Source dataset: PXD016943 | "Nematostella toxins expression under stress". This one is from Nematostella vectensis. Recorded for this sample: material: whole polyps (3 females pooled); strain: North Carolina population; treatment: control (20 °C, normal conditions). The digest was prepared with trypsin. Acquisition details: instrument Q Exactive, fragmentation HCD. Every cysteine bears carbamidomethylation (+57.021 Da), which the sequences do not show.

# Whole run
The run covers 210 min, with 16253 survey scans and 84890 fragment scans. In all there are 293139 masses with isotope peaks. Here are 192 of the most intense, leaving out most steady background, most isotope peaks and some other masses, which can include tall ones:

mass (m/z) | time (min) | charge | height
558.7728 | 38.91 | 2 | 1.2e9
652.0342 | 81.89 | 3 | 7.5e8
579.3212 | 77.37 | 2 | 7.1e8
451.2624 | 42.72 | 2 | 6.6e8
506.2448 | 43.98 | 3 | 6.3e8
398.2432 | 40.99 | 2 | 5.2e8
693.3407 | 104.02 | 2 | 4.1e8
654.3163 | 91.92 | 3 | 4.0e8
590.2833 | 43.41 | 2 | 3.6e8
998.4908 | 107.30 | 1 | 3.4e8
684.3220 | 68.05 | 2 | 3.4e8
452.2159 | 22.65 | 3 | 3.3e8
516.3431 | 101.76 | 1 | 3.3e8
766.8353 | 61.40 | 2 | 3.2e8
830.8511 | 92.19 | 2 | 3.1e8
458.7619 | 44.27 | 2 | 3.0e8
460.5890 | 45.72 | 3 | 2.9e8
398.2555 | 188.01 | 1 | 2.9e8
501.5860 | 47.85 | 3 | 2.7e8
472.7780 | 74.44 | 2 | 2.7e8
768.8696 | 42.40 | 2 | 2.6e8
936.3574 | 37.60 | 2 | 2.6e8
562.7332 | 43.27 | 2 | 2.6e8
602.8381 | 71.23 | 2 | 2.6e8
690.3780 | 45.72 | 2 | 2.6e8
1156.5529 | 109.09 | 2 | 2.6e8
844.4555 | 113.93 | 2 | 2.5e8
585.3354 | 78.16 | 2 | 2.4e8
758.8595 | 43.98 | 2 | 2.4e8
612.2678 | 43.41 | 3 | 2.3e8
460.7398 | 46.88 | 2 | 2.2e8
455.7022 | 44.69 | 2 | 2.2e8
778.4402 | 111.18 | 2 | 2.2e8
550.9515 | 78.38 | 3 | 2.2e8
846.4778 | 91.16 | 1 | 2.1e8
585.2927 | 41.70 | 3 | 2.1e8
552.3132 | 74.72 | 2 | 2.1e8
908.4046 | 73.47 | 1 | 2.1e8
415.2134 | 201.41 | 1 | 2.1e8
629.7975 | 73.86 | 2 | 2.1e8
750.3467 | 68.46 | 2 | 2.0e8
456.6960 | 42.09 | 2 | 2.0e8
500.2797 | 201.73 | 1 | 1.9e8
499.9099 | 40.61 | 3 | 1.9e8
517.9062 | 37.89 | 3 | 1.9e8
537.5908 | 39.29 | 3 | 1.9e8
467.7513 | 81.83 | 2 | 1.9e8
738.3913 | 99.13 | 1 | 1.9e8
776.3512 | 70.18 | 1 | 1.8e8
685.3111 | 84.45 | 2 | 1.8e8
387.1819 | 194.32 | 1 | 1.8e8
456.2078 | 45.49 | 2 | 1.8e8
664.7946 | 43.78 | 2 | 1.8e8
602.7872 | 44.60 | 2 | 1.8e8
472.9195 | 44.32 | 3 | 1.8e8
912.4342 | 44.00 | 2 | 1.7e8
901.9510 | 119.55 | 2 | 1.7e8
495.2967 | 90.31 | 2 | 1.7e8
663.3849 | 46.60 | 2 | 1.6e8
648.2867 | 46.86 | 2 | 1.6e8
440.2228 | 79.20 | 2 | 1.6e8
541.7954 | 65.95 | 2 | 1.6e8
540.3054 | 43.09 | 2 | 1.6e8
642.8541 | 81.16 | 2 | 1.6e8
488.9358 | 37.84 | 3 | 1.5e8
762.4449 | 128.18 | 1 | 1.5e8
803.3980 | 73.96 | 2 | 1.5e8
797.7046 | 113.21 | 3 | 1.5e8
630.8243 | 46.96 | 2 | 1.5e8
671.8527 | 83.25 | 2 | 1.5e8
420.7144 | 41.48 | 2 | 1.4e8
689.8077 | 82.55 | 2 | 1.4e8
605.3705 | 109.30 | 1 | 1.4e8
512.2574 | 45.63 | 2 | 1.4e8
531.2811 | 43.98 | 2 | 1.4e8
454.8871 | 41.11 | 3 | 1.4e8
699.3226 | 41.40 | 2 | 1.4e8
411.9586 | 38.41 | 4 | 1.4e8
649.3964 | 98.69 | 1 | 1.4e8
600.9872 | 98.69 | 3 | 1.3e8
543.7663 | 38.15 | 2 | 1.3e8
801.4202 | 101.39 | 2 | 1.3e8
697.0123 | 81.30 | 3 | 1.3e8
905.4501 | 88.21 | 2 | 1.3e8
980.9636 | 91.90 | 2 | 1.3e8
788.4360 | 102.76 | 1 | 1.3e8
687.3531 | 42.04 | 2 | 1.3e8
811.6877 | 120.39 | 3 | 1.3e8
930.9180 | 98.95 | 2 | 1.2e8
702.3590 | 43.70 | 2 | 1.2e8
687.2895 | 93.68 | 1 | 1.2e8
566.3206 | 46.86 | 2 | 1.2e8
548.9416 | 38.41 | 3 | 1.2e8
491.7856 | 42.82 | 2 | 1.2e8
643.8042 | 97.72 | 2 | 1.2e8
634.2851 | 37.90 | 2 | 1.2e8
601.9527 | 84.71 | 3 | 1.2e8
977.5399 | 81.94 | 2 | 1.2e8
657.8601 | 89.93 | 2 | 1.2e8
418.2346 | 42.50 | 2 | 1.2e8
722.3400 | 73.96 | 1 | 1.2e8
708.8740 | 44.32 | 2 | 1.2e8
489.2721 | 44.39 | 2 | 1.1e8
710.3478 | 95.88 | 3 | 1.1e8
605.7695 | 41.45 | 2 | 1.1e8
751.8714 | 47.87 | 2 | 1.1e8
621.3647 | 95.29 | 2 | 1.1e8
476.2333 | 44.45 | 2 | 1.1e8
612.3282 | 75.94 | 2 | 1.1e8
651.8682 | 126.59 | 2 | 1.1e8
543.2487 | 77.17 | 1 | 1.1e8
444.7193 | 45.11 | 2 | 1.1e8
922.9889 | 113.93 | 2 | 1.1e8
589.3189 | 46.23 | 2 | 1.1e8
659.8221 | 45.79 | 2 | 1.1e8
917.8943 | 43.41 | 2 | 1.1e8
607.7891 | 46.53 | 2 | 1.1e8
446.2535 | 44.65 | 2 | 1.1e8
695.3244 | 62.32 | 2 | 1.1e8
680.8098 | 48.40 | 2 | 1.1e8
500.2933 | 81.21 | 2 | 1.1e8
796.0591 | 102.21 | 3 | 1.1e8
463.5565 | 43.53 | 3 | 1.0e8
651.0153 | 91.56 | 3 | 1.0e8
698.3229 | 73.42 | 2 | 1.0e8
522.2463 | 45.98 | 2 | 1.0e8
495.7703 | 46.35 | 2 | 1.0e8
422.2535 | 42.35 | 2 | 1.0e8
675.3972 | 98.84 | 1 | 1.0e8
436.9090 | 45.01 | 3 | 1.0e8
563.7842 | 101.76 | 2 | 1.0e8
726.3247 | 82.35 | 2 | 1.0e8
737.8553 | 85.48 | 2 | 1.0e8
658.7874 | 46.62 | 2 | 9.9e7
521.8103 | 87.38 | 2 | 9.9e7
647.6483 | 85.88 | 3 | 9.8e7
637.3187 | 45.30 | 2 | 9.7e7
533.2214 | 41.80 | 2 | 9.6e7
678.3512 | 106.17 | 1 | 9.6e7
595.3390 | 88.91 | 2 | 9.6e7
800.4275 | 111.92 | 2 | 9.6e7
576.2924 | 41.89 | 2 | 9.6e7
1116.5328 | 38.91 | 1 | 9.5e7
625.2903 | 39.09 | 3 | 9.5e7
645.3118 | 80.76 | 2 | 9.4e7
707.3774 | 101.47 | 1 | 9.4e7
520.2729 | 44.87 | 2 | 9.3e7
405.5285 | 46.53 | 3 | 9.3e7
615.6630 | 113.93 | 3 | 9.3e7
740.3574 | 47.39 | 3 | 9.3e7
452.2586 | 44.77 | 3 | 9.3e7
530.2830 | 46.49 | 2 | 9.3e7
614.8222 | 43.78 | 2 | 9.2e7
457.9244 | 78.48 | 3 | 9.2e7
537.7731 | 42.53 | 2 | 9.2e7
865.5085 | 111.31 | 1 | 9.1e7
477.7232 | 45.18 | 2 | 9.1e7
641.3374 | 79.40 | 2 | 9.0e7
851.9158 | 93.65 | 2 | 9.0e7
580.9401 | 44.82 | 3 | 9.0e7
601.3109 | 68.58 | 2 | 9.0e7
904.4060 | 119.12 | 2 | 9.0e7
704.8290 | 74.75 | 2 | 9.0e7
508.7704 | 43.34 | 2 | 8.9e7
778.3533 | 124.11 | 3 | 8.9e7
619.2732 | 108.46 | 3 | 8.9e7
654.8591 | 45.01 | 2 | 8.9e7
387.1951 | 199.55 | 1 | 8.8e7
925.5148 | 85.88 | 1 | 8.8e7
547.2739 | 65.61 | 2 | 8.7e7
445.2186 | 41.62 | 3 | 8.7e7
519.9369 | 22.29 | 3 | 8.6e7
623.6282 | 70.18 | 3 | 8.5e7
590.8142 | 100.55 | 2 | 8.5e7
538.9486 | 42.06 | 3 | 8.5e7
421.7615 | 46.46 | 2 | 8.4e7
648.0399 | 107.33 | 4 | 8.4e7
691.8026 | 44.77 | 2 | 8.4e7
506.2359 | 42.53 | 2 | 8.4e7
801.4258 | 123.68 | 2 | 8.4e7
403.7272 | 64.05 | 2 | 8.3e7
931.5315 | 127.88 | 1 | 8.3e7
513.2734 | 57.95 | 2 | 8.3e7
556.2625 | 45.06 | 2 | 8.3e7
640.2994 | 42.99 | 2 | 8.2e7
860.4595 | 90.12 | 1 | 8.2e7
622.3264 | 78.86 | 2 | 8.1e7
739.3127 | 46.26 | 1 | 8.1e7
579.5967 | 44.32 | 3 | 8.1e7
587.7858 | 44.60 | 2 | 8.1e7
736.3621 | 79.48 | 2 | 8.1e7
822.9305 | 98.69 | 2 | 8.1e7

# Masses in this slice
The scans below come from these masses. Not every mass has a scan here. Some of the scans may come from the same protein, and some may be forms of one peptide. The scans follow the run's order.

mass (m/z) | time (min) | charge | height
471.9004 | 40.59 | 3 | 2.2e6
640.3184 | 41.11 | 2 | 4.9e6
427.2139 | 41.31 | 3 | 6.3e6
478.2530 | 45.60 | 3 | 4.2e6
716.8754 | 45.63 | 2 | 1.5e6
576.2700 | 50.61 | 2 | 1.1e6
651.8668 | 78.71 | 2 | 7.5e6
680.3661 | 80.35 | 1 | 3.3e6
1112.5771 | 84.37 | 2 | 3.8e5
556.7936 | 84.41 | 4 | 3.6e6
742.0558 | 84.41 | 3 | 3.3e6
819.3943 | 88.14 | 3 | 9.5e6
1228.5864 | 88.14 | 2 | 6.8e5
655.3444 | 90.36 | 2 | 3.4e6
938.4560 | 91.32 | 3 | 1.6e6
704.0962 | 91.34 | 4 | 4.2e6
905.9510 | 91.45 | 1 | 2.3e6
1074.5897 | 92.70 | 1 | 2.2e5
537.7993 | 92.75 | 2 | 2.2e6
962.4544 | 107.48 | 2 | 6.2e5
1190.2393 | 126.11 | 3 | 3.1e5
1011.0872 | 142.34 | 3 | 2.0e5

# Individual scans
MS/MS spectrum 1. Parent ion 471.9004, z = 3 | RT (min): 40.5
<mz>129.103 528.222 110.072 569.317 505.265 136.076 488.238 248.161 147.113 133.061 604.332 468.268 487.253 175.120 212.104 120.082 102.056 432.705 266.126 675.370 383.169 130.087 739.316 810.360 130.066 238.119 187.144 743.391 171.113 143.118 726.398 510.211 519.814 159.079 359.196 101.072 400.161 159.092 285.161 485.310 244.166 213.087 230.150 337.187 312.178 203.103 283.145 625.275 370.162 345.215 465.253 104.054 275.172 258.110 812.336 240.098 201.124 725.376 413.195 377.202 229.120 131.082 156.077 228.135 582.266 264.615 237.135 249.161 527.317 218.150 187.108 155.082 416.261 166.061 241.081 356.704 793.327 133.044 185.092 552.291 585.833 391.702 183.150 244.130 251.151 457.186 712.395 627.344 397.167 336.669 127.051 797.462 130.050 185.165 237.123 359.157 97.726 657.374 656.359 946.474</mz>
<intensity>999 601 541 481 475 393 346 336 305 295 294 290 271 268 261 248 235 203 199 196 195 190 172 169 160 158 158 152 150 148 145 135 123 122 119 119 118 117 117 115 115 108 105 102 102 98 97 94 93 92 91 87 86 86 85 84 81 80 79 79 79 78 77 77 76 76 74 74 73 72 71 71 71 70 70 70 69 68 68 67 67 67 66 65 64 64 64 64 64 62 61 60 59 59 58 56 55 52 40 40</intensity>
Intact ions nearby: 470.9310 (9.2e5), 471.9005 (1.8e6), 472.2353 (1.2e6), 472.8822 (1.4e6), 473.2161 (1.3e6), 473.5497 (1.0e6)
Proposed peptides:
- AGHFDPNAVQETK - firm, 99%
Protein: Spectrin beta chain (NEMVEDRAFT_v1g165235, A7S1C0)
Matched peaks:
- 147.113: y(1)
- 248.161: y(2)
- 377.202: y(3)
- 505.265: y(4)
- 604.332: y(5)
- 675.370: y(6)
- 266.126: b(3)
- 413.195: b(4)
- 528.222: b(5)
- 264.615: b(5)²⁺
- 625.275: b(6)
- 739.316: b(7)
- 370.162: b(7)²⁺
- 810.360: b(8)
- 129.103: y(1)-H2O
- 130.087: y(1)-NH3
- 230.150: y(2)-H2O
- 359.196: y(3)-H2O
- 487.253: y(4)-H2O
- 488.238: y(4)-NH3
- 244.130: y(4)-H2O²⁺
- 510.211: b(5)-H2O
- 793.327: b(8)-NH3
- 397.167: b(8)-NH3²⁺
- 101.072: a(2)
- 359.157: QET internal
- 400.161: HFD internal
- 457.186: GHFD internal
- 102.056: imm E
- 110.072: imm H
- 120.082: imm F

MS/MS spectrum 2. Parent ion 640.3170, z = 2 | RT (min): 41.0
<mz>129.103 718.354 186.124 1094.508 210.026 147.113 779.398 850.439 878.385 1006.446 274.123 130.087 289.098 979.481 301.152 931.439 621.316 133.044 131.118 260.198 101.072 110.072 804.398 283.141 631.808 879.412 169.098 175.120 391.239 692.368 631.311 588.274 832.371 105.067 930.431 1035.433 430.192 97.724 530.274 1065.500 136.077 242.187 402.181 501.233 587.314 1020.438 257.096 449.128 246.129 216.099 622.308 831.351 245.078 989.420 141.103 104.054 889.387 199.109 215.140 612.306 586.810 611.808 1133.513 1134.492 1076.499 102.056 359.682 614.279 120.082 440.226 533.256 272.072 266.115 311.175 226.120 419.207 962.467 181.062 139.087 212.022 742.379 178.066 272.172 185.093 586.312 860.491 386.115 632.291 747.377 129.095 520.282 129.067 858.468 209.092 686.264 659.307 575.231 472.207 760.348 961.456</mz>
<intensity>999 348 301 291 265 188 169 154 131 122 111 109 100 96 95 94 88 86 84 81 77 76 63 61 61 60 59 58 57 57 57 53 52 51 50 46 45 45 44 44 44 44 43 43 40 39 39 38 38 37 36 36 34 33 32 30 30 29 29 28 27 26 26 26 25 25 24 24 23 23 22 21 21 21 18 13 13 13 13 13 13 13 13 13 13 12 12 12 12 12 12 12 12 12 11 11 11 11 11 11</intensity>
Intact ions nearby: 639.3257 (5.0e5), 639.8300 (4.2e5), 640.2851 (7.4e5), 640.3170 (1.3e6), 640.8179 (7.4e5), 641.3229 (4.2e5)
Proposed peptides:
- GKDEASATEMLK - firm, 99%
Protein: Spectrin beta chain (NEMVEDRAFT_v1g165235, A7S1C0)
Matched peaks:
- 147.113: y(1)
- 260.198: y(2)
- 391.239: y(3)
- 520.282: y(4)
- 692.368: y(6)
- 779.398: y(7)
- 850.439: y(8)
- 979.481: y(9)
- 1094.508: y(10)
- 611.808: y(11)²⁺
- 186.124: b(2)
- 301.152: b(3)
- 430.192: b(4)
- 501.233: b(5)
- 659.307: b(7)
- 760.348: b(8)
- 889.387: b(9)
- 1020.438: b(10)
- 1133.513: b(11)
- 129.103: y(1)-H2O
- 130.087: y(1)-NH3
- 242.187: y(2)-H2O
- 1076.499: y(10)-H2O
- 169.098: b(2)-NH3
- 283.141: b(3)-H2O
- 631.311: precursor-H2O²⁺
- 631.808: precursor-NH3²⁺
- 102.056: imm E
- 104.054: imm M
- 612.306: y(11)²⁺ M+1

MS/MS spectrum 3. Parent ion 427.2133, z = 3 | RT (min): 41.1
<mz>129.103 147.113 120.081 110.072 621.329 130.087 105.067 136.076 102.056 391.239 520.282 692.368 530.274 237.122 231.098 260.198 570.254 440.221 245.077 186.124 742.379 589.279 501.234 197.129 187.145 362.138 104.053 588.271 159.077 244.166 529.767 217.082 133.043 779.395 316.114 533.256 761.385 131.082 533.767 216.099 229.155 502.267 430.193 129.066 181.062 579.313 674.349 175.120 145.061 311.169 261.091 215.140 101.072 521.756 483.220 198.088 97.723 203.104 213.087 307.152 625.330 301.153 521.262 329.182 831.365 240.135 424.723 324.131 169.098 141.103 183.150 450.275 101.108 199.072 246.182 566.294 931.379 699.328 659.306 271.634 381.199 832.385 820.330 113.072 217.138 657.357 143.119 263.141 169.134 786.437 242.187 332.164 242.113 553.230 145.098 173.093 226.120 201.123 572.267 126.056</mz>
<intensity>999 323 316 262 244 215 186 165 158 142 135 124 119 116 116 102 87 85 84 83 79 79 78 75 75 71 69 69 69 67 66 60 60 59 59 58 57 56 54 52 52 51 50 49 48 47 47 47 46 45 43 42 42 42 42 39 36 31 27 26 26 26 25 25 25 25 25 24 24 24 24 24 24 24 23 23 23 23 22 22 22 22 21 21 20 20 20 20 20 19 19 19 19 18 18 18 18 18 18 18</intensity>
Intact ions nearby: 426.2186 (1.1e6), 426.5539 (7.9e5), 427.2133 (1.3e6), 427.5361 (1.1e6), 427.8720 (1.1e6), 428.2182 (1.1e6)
The same neutral mass as scan 2, at another charge and at about the same time. Recurring here: scan 2's b(5), b(7), y(1), y(2), y(3), y(4), y(6) and y(7).
Proposed peptides:
- GKDEASATEMLK - firm, 99%
Protein: Spectrin beta chain (NEMVEDRAFT_v1g165235, A7S1C0)
Matched peaks:
- 147.113: y(1)
- 260.198: y(2)
- 391.239: y(3)
- 520.282: y(4)
- 621.329: y(5)
- 311.169: y(5)²⁺
- 692.368: y(6)
- 779.395: y(7)
- 186.124: b(2)
- 301.153: b(3)
- 430.193: b(4)
- 501.234: b(5)
- 588.271: b(6)
- 659.306: b(7)
- 129.103: y(1)-H2O
- 130.087: y(1)-NH3
- 242.187: y(2)-H2O
- 502.267: y(4)-H2O
- 674.349: y(6)-H2O
- 761.385: y(7)-H2O
- 381.199: y(7)-H2O²⁺
- 169.098: b(2)-NH3
- 483.220: b(5)-H2O
- 242.113: b(5)-H2O²⁺
- 570.254: b(6)-H2O
- 316.114: DEA internal
- 362.138: TEM internal
- 101.108: imm K
- 102.056: imm E
- 104.053: imm M

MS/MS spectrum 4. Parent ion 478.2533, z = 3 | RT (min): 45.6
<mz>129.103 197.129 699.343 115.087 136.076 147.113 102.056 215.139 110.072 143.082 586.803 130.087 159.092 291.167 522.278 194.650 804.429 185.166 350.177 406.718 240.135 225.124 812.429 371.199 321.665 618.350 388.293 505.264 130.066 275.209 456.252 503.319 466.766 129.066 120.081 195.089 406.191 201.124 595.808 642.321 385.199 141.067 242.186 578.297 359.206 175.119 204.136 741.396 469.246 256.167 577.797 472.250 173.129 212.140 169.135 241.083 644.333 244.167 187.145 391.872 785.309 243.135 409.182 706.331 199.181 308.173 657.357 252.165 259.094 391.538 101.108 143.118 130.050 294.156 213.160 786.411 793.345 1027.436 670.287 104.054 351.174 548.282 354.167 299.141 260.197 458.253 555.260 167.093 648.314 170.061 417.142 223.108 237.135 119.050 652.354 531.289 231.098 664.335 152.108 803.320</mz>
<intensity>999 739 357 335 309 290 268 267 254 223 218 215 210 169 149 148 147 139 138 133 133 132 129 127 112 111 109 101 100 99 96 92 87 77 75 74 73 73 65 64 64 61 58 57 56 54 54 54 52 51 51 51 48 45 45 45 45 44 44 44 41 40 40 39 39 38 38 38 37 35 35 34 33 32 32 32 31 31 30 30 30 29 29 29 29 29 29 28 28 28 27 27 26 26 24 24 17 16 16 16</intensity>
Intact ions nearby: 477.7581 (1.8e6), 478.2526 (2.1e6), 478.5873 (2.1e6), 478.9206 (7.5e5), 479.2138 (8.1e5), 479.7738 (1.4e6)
Proposed peptides:
- ELEEKWDDLKK - firm, 99%
Protein: Spectrin beta chain (NEMVEDRAFT_v1g165235, A7S1C0)
Matched peaks:
- 147.113: y(1)
- 275.209: y(2)
- 388.293: y(3)
- 194.650: y(3)²⁺
- 503.319: y(4)
- 252.165: y(4)²⁺
- 618.350: y(5)
- 804.429: y(6)
- 466.766: y(7)²⁺
- 531.289: y(8)²⁺
- 595.808: y(9)²⁺
- 652.354: y(10)²⁺
- 243.135: b(2)
- 129.103: y(1)-H2O
- 130.087: y(1)-NH3
- 786.411: y(6)-H2O
- 458.253: y(7)-NH3²⁺
- 522.278: y(8)-H2O²⁺
- 586.803: y(9)-H2O²⁺
- 225.124: b(2)-H2O
- 354.167: b(3)-H2O
- 1027.436: b(8)-H2O
- 102.056: a(1)
- 215.139: a(2)
- 472.250: precursor-H2O³⁺
- 417.142: WDD internal
- 101.108: imm K
- 159.092: imm W

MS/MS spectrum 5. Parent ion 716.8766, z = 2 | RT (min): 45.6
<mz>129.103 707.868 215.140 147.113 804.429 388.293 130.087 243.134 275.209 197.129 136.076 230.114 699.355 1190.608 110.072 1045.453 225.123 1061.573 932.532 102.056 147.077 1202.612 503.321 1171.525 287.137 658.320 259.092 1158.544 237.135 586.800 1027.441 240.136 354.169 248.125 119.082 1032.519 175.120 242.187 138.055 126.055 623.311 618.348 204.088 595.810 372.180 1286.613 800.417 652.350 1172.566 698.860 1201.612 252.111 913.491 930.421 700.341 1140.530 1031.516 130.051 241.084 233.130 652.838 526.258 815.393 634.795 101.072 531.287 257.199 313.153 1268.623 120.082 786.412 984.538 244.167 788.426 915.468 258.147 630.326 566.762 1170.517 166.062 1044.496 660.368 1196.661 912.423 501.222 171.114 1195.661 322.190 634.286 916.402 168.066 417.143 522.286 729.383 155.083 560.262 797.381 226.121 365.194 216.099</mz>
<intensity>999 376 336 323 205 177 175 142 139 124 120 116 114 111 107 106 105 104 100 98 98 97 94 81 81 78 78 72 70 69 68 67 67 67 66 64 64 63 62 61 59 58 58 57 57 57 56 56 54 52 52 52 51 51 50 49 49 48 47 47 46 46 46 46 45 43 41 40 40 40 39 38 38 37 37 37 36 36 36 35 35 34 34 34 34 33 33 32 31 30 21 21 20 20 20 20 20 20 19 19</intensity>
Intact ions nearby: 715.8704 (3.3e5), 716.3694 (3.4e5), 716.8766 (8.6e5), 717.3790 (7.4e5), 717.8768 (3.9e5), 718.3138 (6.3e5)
Same neutral mass as scan 4, in a different charge state and at about the same time. Recurring here: that scan's y(2), y(3), y(4), y(5), y(6), y(8)²⁺, y(9)²⁺ and y(10)²⁺.
Proposed peptides:
- ELEEKWDDLKK - firm, 99%
Protein: Spectrin beta chain (NEMVEDRAFT_v1g165235, A7S1C0)
Matched peaks:
- 147.113: y(1)
- 275.209: y(2)
- 388.293: y(3)
- 503.321: y(4)
- 618.348: y(5)
- 804.429: y(6)
- 932.532: y(7)
- 1061.573: y(8)
- 531.287: y(8)²⁺
- 1190.608: y(9)
- 595.810: y(9)²⁺
- 652.350: y(10)²⁺
- 243.134: b(2)
- 372.180: b(3)
- 501.222: b(4)
- 815.393: b(6)
- 930.421: b(7)
- 1045.453: b(8)
- 1158.544: b(9)
- 129.103: y(1)-H2O
- 130.087: y(1)-NH3
- 257.199: y(2)-H2O
- 786.412: y(6)-H2O
- 522.286: y(8)-H2O²⁺
- 586.800: y(9)-H2O²⁺
- 225.123: b(2)-H2O
- 354.169: b(3)-H2O
- 797.381: b(6)-H2O
- 912.423: b(7)-H2O
- 1027.441: b(8)-H2O
- 1140.530: b(9)-H2O
- 1268.623: b(10)-H2O
- 102.056: a(1)
- 215.140: a(2)
- 707.868: precursor-H2O²⁺
- 240.136: EK-H2O internal
- 241.084: EE-H2O internal
- 242.187: LK internal
- 258.147: EK internal
- 259.092: EE internal
- 417.143: WDD internal

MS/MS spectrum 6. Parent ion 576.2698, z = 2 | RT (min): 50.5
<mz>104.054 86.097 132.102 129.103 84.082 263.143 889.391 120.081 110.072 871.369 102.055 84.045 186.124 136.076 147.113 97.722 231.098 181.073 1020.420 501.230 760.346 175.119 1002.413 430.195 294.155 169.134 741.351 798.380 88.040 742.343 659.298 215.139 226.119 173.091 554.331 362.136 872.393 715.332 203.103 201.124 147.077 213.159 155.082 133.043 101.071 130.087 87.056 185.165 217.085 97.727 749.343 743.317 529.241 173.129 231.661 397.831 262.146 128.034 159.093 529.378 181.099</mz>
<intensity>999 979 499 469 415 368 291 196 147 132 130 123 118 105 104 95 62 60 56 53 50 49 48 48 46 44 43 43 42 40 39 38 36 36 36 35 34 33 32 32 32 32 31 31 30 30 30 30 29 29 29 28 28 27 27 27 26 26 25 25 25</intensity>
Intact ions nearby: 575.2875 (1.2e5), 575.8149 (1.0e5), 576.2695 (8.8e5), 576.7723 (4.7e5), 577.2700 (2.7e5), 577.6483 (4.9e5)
Relative to scan 3, the neutral mass is about 128.09 Da lighter. Recurring here: that scan's b(2), b(4), b(5) and b(7). Shifted by that mass: scan 3's y(2) to 132.102 (y(1) here), y(3) to 263.143 (y(2) here).
Proposed peptides:
- GKDEASATEML - firm, 99%
Protein: Spectrin beta chain (NEMVEDRAFT_v1g165235, A7S1C0)
Matched peaks:
- 132.102: y(1)
- 263.143: y(2)
- 186.124: b(2)
- 430.195: b(4)
- 501.230: b(5)
- 659.298: b(7)
- 760.346: b(8)
- 889.391: b(9)
- 1020.420: b(10)
- 742.343: b(8)-H2O
- 743.317: b(8)-NH3
- 871.369: b(9)-H2O
- 1002.413: b(10)-H2O
- 155.082: AT-H2O internal
- 173.091: AT internal
- 203.103: TE-CO internal
- 231.098: TE internal
- 362.136: TEM internal
- 84.045: imm E-H2O
- 84.082: imm K-NH3
- 86.097: imm L/I
- 88.040: imm D
- 102.055: imm E
- 104.054: imm M

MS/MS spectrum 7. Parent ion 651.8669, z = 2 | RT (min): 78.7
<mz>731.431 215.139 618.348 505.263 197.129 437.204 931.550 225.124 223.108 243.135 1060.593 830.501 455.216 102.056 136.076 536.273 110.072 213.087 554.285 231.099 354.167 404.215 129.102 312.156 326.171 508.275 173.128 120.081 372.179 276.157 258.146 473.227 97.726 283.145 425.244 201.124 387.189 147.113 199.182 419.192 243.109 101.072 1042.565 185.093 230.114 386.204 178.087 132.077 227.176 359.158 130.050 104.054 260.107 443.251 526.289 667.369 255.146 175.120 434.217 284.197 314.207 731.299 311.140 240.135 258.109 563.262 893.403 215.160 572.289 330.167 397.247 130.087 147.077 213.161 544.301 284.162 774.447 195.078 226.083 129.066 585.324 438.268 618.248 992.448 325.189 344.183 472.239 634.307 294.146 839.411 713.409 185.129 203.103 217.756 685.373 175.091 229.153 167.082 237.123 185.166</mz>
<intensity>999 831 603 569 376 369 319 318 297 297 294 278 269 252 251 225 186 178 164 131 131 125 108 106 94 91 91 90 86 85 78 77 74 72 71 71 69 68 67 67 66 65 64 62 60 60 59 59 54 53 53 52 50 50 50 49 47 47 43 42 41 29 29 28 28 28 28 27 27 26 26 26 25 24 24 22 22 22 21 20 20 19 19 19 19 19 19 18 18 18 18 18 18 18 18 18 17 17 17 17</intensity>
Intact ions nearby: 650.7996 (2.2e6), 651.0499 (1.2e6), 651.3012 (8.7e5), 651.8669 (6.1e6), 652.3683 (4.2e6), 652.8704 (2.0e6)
Proposed peptides:
- ELETVIITQEK - firm, 99%
Protein: Spectrin beta chain (NEMVEDRAFT_v1g165235, A7S1C0)
Matched peaks:
- 147.113: y(1)
- 276.157: y(2)
- 404.215: y(3)
- 505.263: y(4)
- 618.348: y(5)
- 731.431: y(6)
- 830.501: y(7)
- 931.550: y(8)
- 1060.593: y(9)
- 243.135: b(2)
- 372.179: b(3)
- 473.227: b(4)
- 572.289: b(5)
- 685.373: b(6)
- 129.102: y(1)-H2O
- 130.087: y(1)-NH3
- 258.146: y(2)-H2O
- 386.204: y(3)-H2O
- 387.189: y(3)-NH3
- 225.124: b(2)-H2O
- 354.167: b(3)-H2O
- 455.216: b(4)-H2O
- 554.285: b(5)-H2O
- 667.369: b(6)-H2O
- 102.056: a(1)
- 215.139: a(2)
- 344.183: a(3)
- 544.301: a(5)
- 173.128: TV-CO internal
- 185.166: VI-CO internal
- 199.182: II-CO internal
- 201.124: TV internal
- 203.103: ET-CO internal
- 213.087: ET-H2O internal
- 213.161: VI internal
- 227.176: II internal
- 230.114: TQ internal
- 231.099: ET internal
- 258.109: QE internal
- 312.156: ETV-H2O internal
- 314.207: TVI internal
- 330.167: ETV internal
- 359.158: TQE internal
- 443.251: LETV internal
- 472.239: ITQE internal
- 101.072: imm Q

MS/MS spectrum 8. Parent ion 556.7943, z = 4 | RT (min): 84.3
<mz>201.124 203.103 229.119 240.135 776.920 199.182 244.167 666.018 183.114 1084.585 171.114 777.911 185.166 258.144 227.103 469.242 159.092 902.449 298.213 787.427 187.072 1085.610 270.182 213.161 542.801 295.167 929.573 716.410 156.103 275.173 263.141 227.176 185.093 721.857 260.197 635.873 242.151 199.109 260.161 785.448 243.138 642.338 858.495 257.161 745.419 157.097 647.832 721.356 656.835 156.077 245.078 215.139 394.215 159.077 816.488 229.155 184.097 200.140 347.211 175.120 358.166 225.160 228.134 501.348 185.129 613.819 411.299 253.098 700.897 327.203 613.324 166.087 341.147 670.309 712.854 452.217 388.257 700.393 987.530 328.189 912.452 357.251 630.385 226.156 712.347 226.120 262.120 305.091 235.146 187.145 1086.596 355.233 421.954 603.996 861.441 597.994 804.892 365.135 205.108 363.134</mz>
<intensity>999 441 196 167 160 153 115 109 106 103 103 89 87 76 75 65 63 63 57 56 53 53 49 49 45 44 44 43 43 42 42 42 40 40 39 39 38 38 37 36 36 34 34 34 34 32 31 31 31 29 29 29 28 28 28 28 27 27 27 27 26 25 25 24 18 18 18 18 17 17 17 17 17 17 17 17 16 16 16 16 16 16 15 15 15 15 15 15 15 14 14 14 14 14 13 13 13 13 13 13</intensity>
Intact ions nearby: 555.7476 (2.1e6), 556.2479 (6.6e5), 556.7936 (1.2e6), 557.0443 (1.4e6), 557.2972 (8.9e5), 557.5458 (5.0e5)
Proposed peptides:
- DLADEKPENKPEIDELLQK - firm, 99%
Protein: Spectrin beta chain (NEMVEDRAFT_v1g165235, A7S1C0)
Matched peaks:
- 275.173: y(2)
- 388.257: y(3)
- 501.348: y(4)
- 630.385: y(5)
- 745.419: y(6)
- 858.495: y(7)
- 987.530: y(8)
- 1084.585: y(9)
- 542.801: y(9)²⁺
- 776.920: y(13)²⁺
- 603.996: y(15)³⁺
- 642.338: y(16)³⁺
- 666.018: y(17)³⁺
- 229.119: b(2)
- 257.161: y(2)-H2O
- 258.144: y(2)-NH3
- 201.124: a(2)
- 341.147: PEN internal
- 358.166: EID internal
- 469.242: KPEN internal

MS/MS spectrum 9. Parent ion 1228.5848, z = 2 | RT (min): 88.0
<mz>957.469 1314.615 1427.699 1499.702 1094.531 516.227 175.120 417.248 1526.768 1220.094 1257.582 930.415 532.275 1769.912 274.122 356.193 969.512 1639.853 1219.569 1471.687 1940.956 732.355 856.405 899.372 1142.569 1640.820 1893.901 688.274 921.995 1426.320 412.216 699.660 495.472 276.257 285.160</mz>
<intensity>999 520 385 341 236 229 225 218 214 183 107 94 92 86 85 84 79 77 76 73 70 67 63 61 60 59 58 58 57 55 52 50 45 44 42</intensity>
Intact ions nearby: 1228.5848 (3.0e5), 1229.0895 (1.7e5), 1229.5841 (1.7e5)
Proposed peptides:
- ICNQGDELVLGYHPQAEDIER - firm, 99%
Protein: Spectrin beta chain (NEMVEDRAFT_v1g165235, A7S1C0)
Matched peaks:
- 175.120: y(1)
- 417.248: y(3)
- 532.275: y(4)
- 732.355: y(6)
- 957.469: y(8)
- 1094.531: y(9)
- 1257.582: y(10)
- 1314.615: y(11)
- 1427.699: y(12)
- 1526.768: y(13)
- 1639.853: y(14)
- 1940.956: y(17)
- 274.122: b(2)
- 516.227: b(4)
- 688.274: b(6)
- 1499.702: b(13)

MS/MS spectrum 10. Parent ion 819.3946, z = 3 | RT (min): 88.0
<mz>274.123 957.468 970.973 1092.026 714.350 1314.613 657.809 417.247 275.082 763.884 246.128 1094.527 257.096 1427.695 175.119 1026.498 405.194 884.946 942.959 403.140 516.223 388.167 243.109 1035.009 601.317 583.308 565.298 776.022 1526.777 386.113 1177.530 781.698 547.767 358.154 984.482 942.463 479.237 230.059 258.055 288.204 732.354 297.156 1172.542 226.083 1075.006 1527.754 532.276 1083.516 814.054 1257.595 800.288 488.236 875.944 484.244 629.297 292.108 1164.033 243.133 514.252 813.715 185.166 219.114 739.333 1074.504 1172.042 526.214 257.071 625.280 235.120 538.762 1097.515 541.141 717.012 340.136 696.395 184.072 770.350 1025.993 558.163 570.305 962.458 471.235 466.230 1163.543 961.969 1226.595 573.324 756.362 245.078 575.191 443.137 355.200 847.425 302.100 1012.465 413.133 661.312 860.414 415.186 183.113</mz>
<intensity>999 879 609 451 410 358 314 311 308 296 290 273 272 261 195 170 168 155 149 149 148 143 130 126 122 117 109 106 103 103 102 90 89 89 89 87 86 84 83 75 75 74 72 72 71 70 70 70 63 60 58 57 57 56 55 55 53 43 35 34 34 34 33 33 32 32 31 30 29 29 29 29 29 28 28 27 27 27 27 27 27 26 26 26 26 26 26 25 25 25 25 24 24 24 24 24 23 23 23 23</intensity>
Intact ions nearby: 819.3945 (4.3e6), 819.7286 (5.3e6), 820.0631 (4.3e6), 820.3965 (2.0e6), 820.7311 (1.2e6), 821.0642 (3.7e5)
The same neutral mass as scan 9, in a different charge state and at about the same time. Recurring here: scan 9's y(4), y(6), y(8), y(9), y(10), y(11), y(12) and y(13).
Proposed peptides:
- ICNQGDELVLGYHPQAEDIER - firm, 99%
Protein: Spectrin beta chain (NEMVEDRAFT_v1g165235, A7S1C0)
Matched peaks:
- 175.119: y(1)
- 417.247: y(3)
- 532.276: y(4)
- 661.312: y(5)
- 732.354: y(6)
- 860.414: y(7)
- 957.468: y(8)
- 479.237: y(8)²⁺
- 1094.527: y(9)
- 547.767: y(9)²⁺
- 1257.595: y(10)
- 629.297: y(10)²⁺
- 1314.613: y(11)
- 657.809: y(11)²⁺
- 1427.695: y(12)
- 714.350: y(12)²⁺
- 1526.777: y(13)
- 763.884: y(13)²⁺
- 884.946: y(15)²⁺
- 942.463: y(16)²⁺
- 970.973: y(17)²⁺
- 1035.009: y(18)²⁺
- 1092.026: y(19)²⁺
- 1172.042: y(20)²⁺
- 781.698: y(20)³⁺
- 274.123: b(2)
- 388.167: b(3)
- 516.223: b(4)
- 538.762: y(9)-H2O²⁺
- 875.944: y(15)-H2O²⁺
- 961.969: y(17)-H2O²⁺
- 962.458: y(17)-NH3²⁺
- 1025.993: y(18)-H2O²⁺
- 1026.498: y(18)-NH3²⁺
- 1083.516: y(19)-NH3²⁺
- 800.288: b(7)-NH3
- 246.128: a(2)
- 813.715: precursor-NH3³⁺
- 235.120: HP internal
- 243.109: NQ internal
- 243.133: EL internal
- 245.078: DE internal
- 275.082: CN internal
- 297.156: PQA internal
- 302.100: GDE internal
- 358.154: GYH internal
- 403.140: CNQ internal
- 415.186: GDEL internal
- 471.235: LGYH internal
- 814.054: precursor-NH3³⁺ M+1
- 942.959: y(16)²⁺ M+1
- 1172.542: y(20)²⁺ M+1

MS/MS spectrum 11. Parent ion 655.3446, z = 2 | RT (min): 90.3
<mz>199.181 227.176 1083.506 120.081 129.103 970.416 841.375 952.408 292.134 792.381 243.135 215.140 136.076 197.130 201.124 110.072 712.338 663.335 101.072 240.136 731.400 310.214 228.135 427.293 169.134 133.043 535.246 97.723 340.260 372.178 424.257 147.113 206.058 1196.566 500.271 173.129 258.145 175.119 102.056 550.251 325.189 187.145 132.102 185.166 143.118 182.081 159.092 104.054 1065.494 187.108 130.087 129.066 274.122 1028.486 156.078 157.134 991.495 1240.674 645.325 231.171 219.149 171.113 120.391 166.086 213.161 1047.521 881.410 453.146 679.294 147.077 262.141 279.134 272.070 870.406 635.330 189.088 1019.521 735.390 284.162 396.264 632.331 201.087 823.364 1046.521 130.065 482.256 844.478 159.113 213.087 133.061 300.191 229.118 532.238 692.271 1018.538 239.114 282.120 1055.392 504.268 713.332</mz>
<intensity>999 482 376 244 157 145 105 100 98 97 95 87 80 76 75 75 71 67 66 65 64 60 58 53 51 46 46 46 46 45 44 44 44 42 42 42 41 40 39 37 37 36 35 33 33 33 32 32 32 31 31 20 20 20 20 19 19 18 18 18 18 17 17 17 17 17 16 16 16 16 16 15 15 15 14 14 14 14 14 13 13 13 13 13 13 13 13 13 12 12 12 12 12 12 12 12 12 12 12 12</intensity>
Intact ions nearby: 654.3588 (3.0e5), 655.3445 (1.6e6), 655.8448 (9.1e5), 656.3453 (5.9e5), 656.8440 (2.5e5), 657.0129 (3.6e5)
Proposed peptides:
- IILEEKYECL - firm, 99%
Protein: Spectrin beta chain (NEMVEDRAFT_v1g165235, A7S1C0)
Matched peaks:
- 132.102: y(1)
- 292.134: y(2)
- 712.338: y(5)
- 841.375: y(6)
- 970.416: y(7)
- 1083.506: y(8)
- 227.176: b(2)
- 340.260: b(3)
- 1018.538: b(8)
- 274.122: y(2)-H2O
- 823.364: y(6)-H2O
- 952.408: y(7)-H2O
- 1065.494: y(8)-H2O
- 199.181: a(2)
- 215.140: LE-CO internal
- 240.136: EK-H2O internal
- 243.135: LE internal
- 258.145: EK internal
- 372.178: LEE internal
- 453.146: YEC internal
- 500.271: LEEK internal
- 550.251: EEKY internal
- 102.056: imm E
- 133.043: imm C(cam)
- 136.076: imm Y

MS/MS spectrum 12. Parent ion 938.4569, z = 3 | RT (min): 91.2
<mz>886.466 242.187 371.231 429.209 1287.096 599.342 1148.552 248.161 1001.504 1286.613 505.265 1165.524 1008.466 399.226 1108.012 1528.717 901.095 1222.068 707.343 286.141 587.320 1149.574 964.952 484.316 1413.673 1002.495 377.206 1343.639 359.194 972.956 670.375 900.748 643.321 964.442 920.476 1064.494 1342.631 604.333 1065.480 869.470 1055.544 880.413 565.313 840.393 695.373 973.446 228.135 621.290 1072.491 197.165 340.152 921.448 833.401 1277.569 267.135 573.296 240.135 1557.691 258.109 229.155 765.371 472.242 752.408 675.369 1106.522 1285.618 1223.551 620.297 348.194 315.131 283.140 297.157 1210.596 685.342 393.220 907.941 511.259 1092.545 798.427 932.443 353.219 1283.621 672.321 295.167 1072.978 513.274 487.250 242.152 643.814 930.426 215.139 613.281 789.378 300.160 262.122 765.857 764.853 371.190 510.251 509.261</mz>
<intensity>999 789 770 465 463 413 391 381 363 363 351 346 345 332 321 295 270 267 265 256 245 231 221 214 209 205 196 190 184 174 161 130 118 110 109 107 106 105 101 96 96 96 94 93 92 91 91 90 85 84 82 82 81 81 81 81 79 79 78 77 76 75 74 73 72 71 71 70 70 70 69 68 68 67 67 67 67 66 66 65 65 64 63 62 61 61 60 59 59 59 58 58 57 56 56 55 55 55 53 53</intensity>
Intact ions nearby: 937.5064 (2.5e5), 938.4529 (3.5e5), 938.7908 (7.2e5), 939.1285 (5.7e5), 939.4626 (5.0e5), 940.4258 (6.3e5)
Against scan 1, this peptide measures about 1399.67 Da heavier. Shared peaks include scan 1's y(2), y(3), y(4), y(5) and y(6). Shifted by that mass, divided by the ion's charge: that scan's b(5)²⁺ to 964.442 (b(18)²⁺ here).
Proposed peptides:
- LKELDAQAADMVDAGHFDPNAVQETK - firm, 99%
Protein: Spectrin beta chain (NEMVEDRAFT_v1g165235, A7S1C0)
Matched peaks:
- 248.161: y(2)
- 377.206: y(3)
- 505.265: y(4)
- 604.333: y(5)
- 675.369: y(6)
- 886.466: y(8)
- 1001.504: y(9)
- 1148.552: y(10)
- 1285.618: y(11)
- 1342.631: y(12)
- 1413.673: y(13)
- 707.343: y(13)²⁺
- 764.853: y(14)²⁺
- 972.956: y(18)²⁺
- 1008.466: y(19)²⁺
- 1072.491: y(20)²⁺
- 1108.012: y(21)²⁺
- 1165.524: y(22)²⁺
- 1222.068: y(23)²⁺
- 242.187: b(2)
- 371.231: b(3)
- 484.316: b(4)
- 599.342: b(5)
- 670.375: b(6)
- 798.427: b(7)
- 869.470: b(8)
- 1055.544: b(10)
- 643.321: b(12)²⁺
- 1528.717: b(15)
- 833.401: b(16)²⁺
- 964.442: b(18)²⁺
- 1283.621: b(24)²⁺
- 359.194: y(3)-H2O
- 487.250: y(4)-H2O
- 1277.569: y(24)-H2O²⁺
- 353.219: b(3)-H2O
- 932.443: precursor-H2O³⁺
- 228.135: VQ internal
- 258.109: QE internal
- 283.140: PNA internal
- 286.141: VDA internal
- 315.131: DAQ internal
- 964.952: b(18)²⁺ M+1

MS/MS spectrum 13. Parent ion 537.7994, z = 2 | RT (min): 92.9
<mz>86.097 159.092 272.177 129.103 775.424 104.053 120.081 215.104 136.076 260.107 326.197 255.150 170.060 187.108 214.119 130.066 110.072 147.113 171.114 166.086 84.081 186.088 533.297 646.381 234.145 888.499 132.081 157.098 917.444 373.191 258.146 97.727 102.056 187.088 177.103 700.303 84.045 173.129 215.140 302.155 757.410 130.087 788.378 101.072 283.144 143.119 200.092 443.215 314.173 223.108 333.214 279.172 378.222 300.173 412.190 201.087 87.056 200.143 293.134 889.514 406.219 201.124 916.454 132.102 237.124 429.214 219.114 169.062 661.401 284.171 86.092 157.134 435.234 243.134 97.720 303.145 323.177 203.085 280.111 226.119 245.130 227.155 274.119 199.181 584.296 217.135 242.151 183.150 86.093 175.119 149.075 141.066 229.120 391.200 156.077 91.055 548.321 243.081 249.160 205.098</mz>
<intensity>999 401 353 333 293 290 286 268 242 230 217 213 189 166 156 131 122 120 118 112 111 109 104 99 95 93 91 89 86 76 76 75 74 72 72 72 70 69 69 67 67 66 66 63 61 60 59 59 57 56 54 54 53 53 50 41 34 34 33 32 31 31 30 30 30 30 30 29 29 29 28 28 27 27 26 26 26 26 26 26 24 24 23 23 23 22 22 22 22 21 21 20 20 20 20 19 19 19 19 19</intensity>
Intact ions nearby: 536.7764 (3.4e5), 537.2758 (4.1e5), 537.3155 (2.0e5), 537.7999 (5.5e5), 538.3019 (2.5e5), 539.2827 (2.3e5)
Proposed peptides:
- WLELAEVSK - firm, 99%
Protein: Spectrin beta chain (NEMVEDRAFT_v1g165235, A7S1C0)
Matched peaks:
- 147.113: y(1)
- 234.145: y(2)
- 333.214: y(3)
- 533.297: y(5)
- 646.381: y(6)
- 775.424: y(7)
- 888.499: y(8)
- 300.173: b(2)
- 429.214: b(3)
- 129.103: y(1)-H2O
- 130.087: y(1)-NH3
- 258.146: y(5)-H2O²⁺
- 757.410: y(7)-H2O
- 272.177: a(2)
- 314.173: ELA internal
- 443.215: ELAE internal
- 84.045: imm E-H2O
- 84.081: imm K-NH3
- 86.097: imm L/I
- 102.056: imm E
- 159.092: imm W

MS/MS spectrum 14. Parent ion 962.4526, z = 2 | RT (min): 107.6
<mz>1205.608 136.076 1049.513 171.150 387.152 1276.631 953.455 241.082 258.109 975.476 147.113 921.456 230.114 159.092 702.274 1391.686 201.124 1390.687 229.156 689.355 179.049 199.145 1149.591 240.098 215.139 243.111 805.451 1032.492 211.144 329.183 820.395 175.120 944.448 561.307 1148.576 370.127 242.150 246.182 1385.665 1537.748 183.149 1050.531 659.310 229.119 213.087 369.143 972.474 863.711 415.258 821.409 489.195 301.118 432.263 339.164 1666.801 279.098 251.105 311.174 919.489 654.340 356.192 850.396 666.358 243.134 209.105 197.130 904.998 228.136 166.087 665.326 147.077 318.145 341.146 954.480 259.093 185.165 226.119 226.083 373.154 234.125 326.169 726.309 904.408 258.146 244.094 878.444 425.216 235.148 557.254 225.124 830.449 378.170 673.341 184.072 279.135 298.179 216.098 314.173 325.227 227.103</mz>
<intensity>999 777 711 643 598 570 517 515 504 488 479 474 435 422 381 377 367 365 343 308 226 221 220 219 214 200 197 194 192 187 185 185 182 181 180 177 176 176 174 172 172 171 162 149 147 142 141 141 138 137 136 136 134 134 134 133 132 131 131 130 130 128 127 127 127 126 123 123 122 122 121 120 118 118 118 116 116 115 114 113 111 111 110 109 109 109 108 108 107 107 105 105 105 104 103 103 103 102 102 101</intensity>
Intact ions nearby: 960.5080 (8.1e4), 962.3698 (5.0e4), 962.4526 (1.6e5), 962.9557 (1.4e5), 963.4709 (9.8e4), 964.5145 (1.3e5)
Proposed peptides:
- QEEFNAGVQTMQEWVK - firm, 99%
Protein: Spectrin beta chain (NEMVEDRAFT_v1g165235, A7S1C0)
Matched peaks:
- 147.113: y(1)
- 246.182: y(2)
- 432.263: y(3)
- 561.307: y(4)
- 689.355: y(5)
- 820.395: y(6)
- 921.456: y(7)
- 1049.513: y(8)
- 1148.576: y(9)
- 1205.608: y(10)
- 1276.631: y(11)
- 1390.687: y(12)
- 1537.748: y(13)
- 1666.801: y(14)
- 258.109: b(2)
- 387.152: b(3)
- 229.156: y(2)-NH3
- 1032.492: y(8)-NH3
- 240.098: b(2)-H2O
- 241.082: b(2)-NH3
- 369.143: b(3)-H2O
- 370.127: b(3)-NH3
- 702.274: b(6)-NH3
- 230.114: a(2)
- 953.455: precursor-H2O²⁺
- 228.136: VQ internal
- 243.111: NAG internal
- 259.093: EE internal
- 311.174: VQT-H2O internal
- 329.183: VQT internal
- 356.192: AGVQ internal
- 159.092: imm W
- 1391.686: y(12) M+1

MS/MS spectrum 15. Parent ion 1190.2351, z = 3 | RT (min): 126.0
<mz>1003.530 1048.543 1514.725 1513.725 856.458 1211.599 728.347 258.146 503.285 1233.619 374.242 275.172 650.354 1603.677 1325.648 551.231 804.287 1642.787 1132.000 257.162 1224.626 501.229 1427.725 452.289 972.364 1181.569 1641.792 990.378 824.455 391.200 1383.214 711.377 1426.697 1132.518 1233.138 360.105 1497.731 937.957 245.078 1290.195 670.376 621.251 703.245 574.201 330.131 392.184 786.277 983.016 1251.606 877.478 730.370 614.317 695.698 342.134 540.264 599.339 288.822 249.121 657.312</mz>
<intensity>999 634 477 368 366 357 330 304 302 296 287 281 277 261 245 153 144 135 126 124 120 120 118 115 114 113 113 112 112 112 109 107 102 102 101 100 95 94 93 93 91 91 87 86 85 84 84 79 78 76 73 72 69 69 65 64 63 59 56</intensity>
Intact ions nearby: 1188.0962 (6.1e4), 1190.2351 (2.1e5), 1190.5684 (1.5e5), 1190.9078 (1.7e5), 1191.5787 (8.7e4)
Proposed peptides:
- DVDDEETWIN[Deamidated]EKEPLLQSTNYGNNLFEVQK - tentative, 40%
- DVDDEETWINEKEPLLQSTNYGNNLFEVQK as its M+1 isotope - speculative, 30%
- DVDDEETWINEKEPLLQ[Deamidated]STNYGNNLFEVQK - speculative, 15%
The 1 Da shift has two readings: isotope or deamidation.
Protein: Spectrin beta chain (NEMVEDRAFT_v1g165235, A7S1C0)
Matched peaks under the best match:
- 275.172: y(2)
- 374.242: y(3)
- 503.285: y(4)
- 650.354: y(5)
- 877.478: y(7)
- 1048.543: y(9)
- 1211.599: y(10)
- 1325.648: y(11)
- 1426.697: y(12)
- 1513.725: y(13)
- 1641.792: y(14)
- 983.016: y(17)²⁺
- 1233.619: y(21)²⁺
- 1383.214: y(23)²⁺
- 330.131: b(3)
- 574.201: b(5)
- 703.245: b(6)
- 804.287: b(7)
- 990.378: b(8)
- 257.162: y(2)-H2O
- 258.146: y(2)-NH3
- 1224.626: y(21)-H2O²⁺
- 786.277: b(7)-H2O
- 972.364: b(8)-H2O
- 245.078: DE internal
- 360.105: DDE internal
- 452.289: PLLQ internal
- 1514.725: y(13) M+1
- 1642.787: y(14) M+1

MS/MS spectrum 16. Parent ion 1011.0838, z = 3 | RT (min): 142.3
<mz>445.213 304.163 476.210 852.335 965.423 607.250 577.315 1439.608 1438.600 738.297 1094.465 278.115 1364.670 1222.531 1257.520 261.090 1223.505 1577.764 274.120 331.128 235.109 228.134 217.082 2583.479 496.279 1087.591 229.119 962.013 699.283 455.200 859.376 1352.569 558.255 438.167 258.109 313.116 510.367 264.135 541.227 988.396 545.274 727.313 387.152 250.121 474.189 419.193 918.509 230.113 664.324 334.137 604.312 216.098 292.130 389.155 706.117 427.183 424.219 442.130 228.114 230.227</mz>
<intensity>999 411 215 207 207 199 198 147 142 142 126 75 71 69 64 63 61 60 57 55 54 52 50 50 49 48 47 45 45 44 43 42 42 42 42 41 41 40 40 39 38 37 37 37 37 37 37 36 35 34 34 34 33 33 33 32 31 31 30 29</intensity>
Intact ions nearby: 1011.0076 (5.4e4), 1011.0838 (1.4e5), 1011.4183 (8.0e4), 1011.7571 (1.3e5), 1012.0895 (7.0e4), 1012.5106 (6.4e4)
Proposed peptides:
- QYYFDAAEAESWMSEQELNMMGDER as its M+1 isotope - fair, 70%
- QYYFDAAEAESWMSEQ[Deamidated]ELNMMGDER - speculative, 25%
The 1 Da shift has two readings: isotope or deamidation.
Protein: Spectrin beta chain (NEMVEDRAFT_v1g165235, A7S1C0)
Matched peaks under the best match:
- 304.163: y(2)
- 419.193: y(3)
- 476.210: y(4)
- 607.250: y(5)
- 738.297: y(6)
- 852.335: y(7)
- 965.423: y(8)
- 1094.465: y(9)
- 1222.531: y(10)
- 1438.600: y(12)
- 292.130: b(2)
- 455.200: b(3)
- 859.376: b(7)
- 988.396: b(8)
- 274.120: b(2)-H2O
- 438.167: b(3)-NH3
- 699.283: b(5)-H2O
- 1257.520: b(11)-H2O
- 264.135: a(2)
- 217.082: ES internal
- 228.134: LN internal
- 230.113: EQ-CO internal
- 258.109: EQ internal
- 387.152: EQE internal
- 474.189: SEQE internal
- 1439.608: y(12) M+1

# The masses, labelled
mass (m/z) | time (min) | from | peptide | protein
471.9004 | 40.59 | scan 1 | AGHFDPNAVQETK | Spectrin beta chain (A7S1C0)
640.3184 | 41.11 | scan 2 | GKDEASATEMLK | Spectrin beta chain (A7S1C0)
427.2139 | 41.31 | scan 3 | GKDEASATEMLK | Spectrin beta chain (A7S1C0)
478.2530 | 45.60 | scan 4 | ELEEKWDDLKK | Spectrin beta chain (A7S1C0)
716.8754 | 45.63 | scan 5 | ELEEKWDDLKK | Spectrin beta chain (A7S1C0)
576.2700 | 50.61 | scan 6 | GKDEASATEML | Spectrin beta chain (A7S1C0)
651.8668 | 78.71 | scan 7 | ELETVIITQEK | Spectrin beta chain (A7S1C0)
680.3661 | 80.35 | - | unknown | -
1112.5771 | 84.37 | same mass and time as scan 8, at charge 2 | DLADEKPENKPEIDELLQK | Spectrin beta chain (A7S1C0)
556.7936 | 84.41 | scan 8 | DLADEKPENKPEIDELLQK | Spectrin beta chain (A7S1C0)
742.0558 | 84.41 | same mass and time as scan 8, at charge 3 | DLADEKPENKPEIDELLQK | Spectrin beta chain (A7S1C0)
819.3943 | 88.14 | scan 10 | ICNQGDELVLGYHPQAEDIER | Spectrin beta chain (A7S1C0)
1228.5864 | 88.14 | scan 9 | ICNQGDELVLGYHPQAEDIER | Spectrin beta chain (A7S1C0)
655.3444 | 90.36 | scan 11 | IILEEKYECL | Spectrin beta chain (A7S1C0)
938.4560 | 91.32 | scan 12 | LKELDAQAADMVDAGHFDPNAVQETK | Spectrin beta chain (A7S1C0)
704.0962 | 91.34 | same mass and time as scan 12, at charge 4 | LKELDAQAADMVDAGHFDPNAVQETK | Spectrin beta chain (A7S1C0)
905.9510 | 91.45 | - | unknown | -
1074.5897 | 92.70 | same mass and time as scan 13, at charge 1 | WLELAEVSK | Spectrin beta chain (A7S1C0)
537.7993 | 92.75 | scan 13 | WLELAEVSK | Spectrin beta chain (A7S1C0)
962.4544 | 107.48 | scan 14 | QEEFNAGVQTMQEWVK | Spectrin beta chain (A7S1C0)
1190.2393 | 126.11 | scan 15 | DVDDEETWIN[Deamidated]EKEPLLQSTNYGNNLFEVQK (uncertain) | Spectrin beta chain (A7S1C0)
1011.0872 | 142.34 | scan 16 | QYYFDAAEAESWMSEQELNMMGDER as its M+1 isotope (uncertain) | Spectrin beta chain (A7S1C0)

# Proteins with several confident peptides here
- Scans 1, 2, 3, 4, 5, 6, 7, 8, 9, 10, 11, 12, 13, 14, 15 and 16: 13 peptides of Spectrin beta chain (NEMVEDRAFT_v1g165235, A7S1C0). These scans cover residues 1319-1337, 1342-1350, 1362-1388, 1416-1451, 1474-1503, 1525-1545, 1549-1559 and 1576-1612 of its 2297 residues.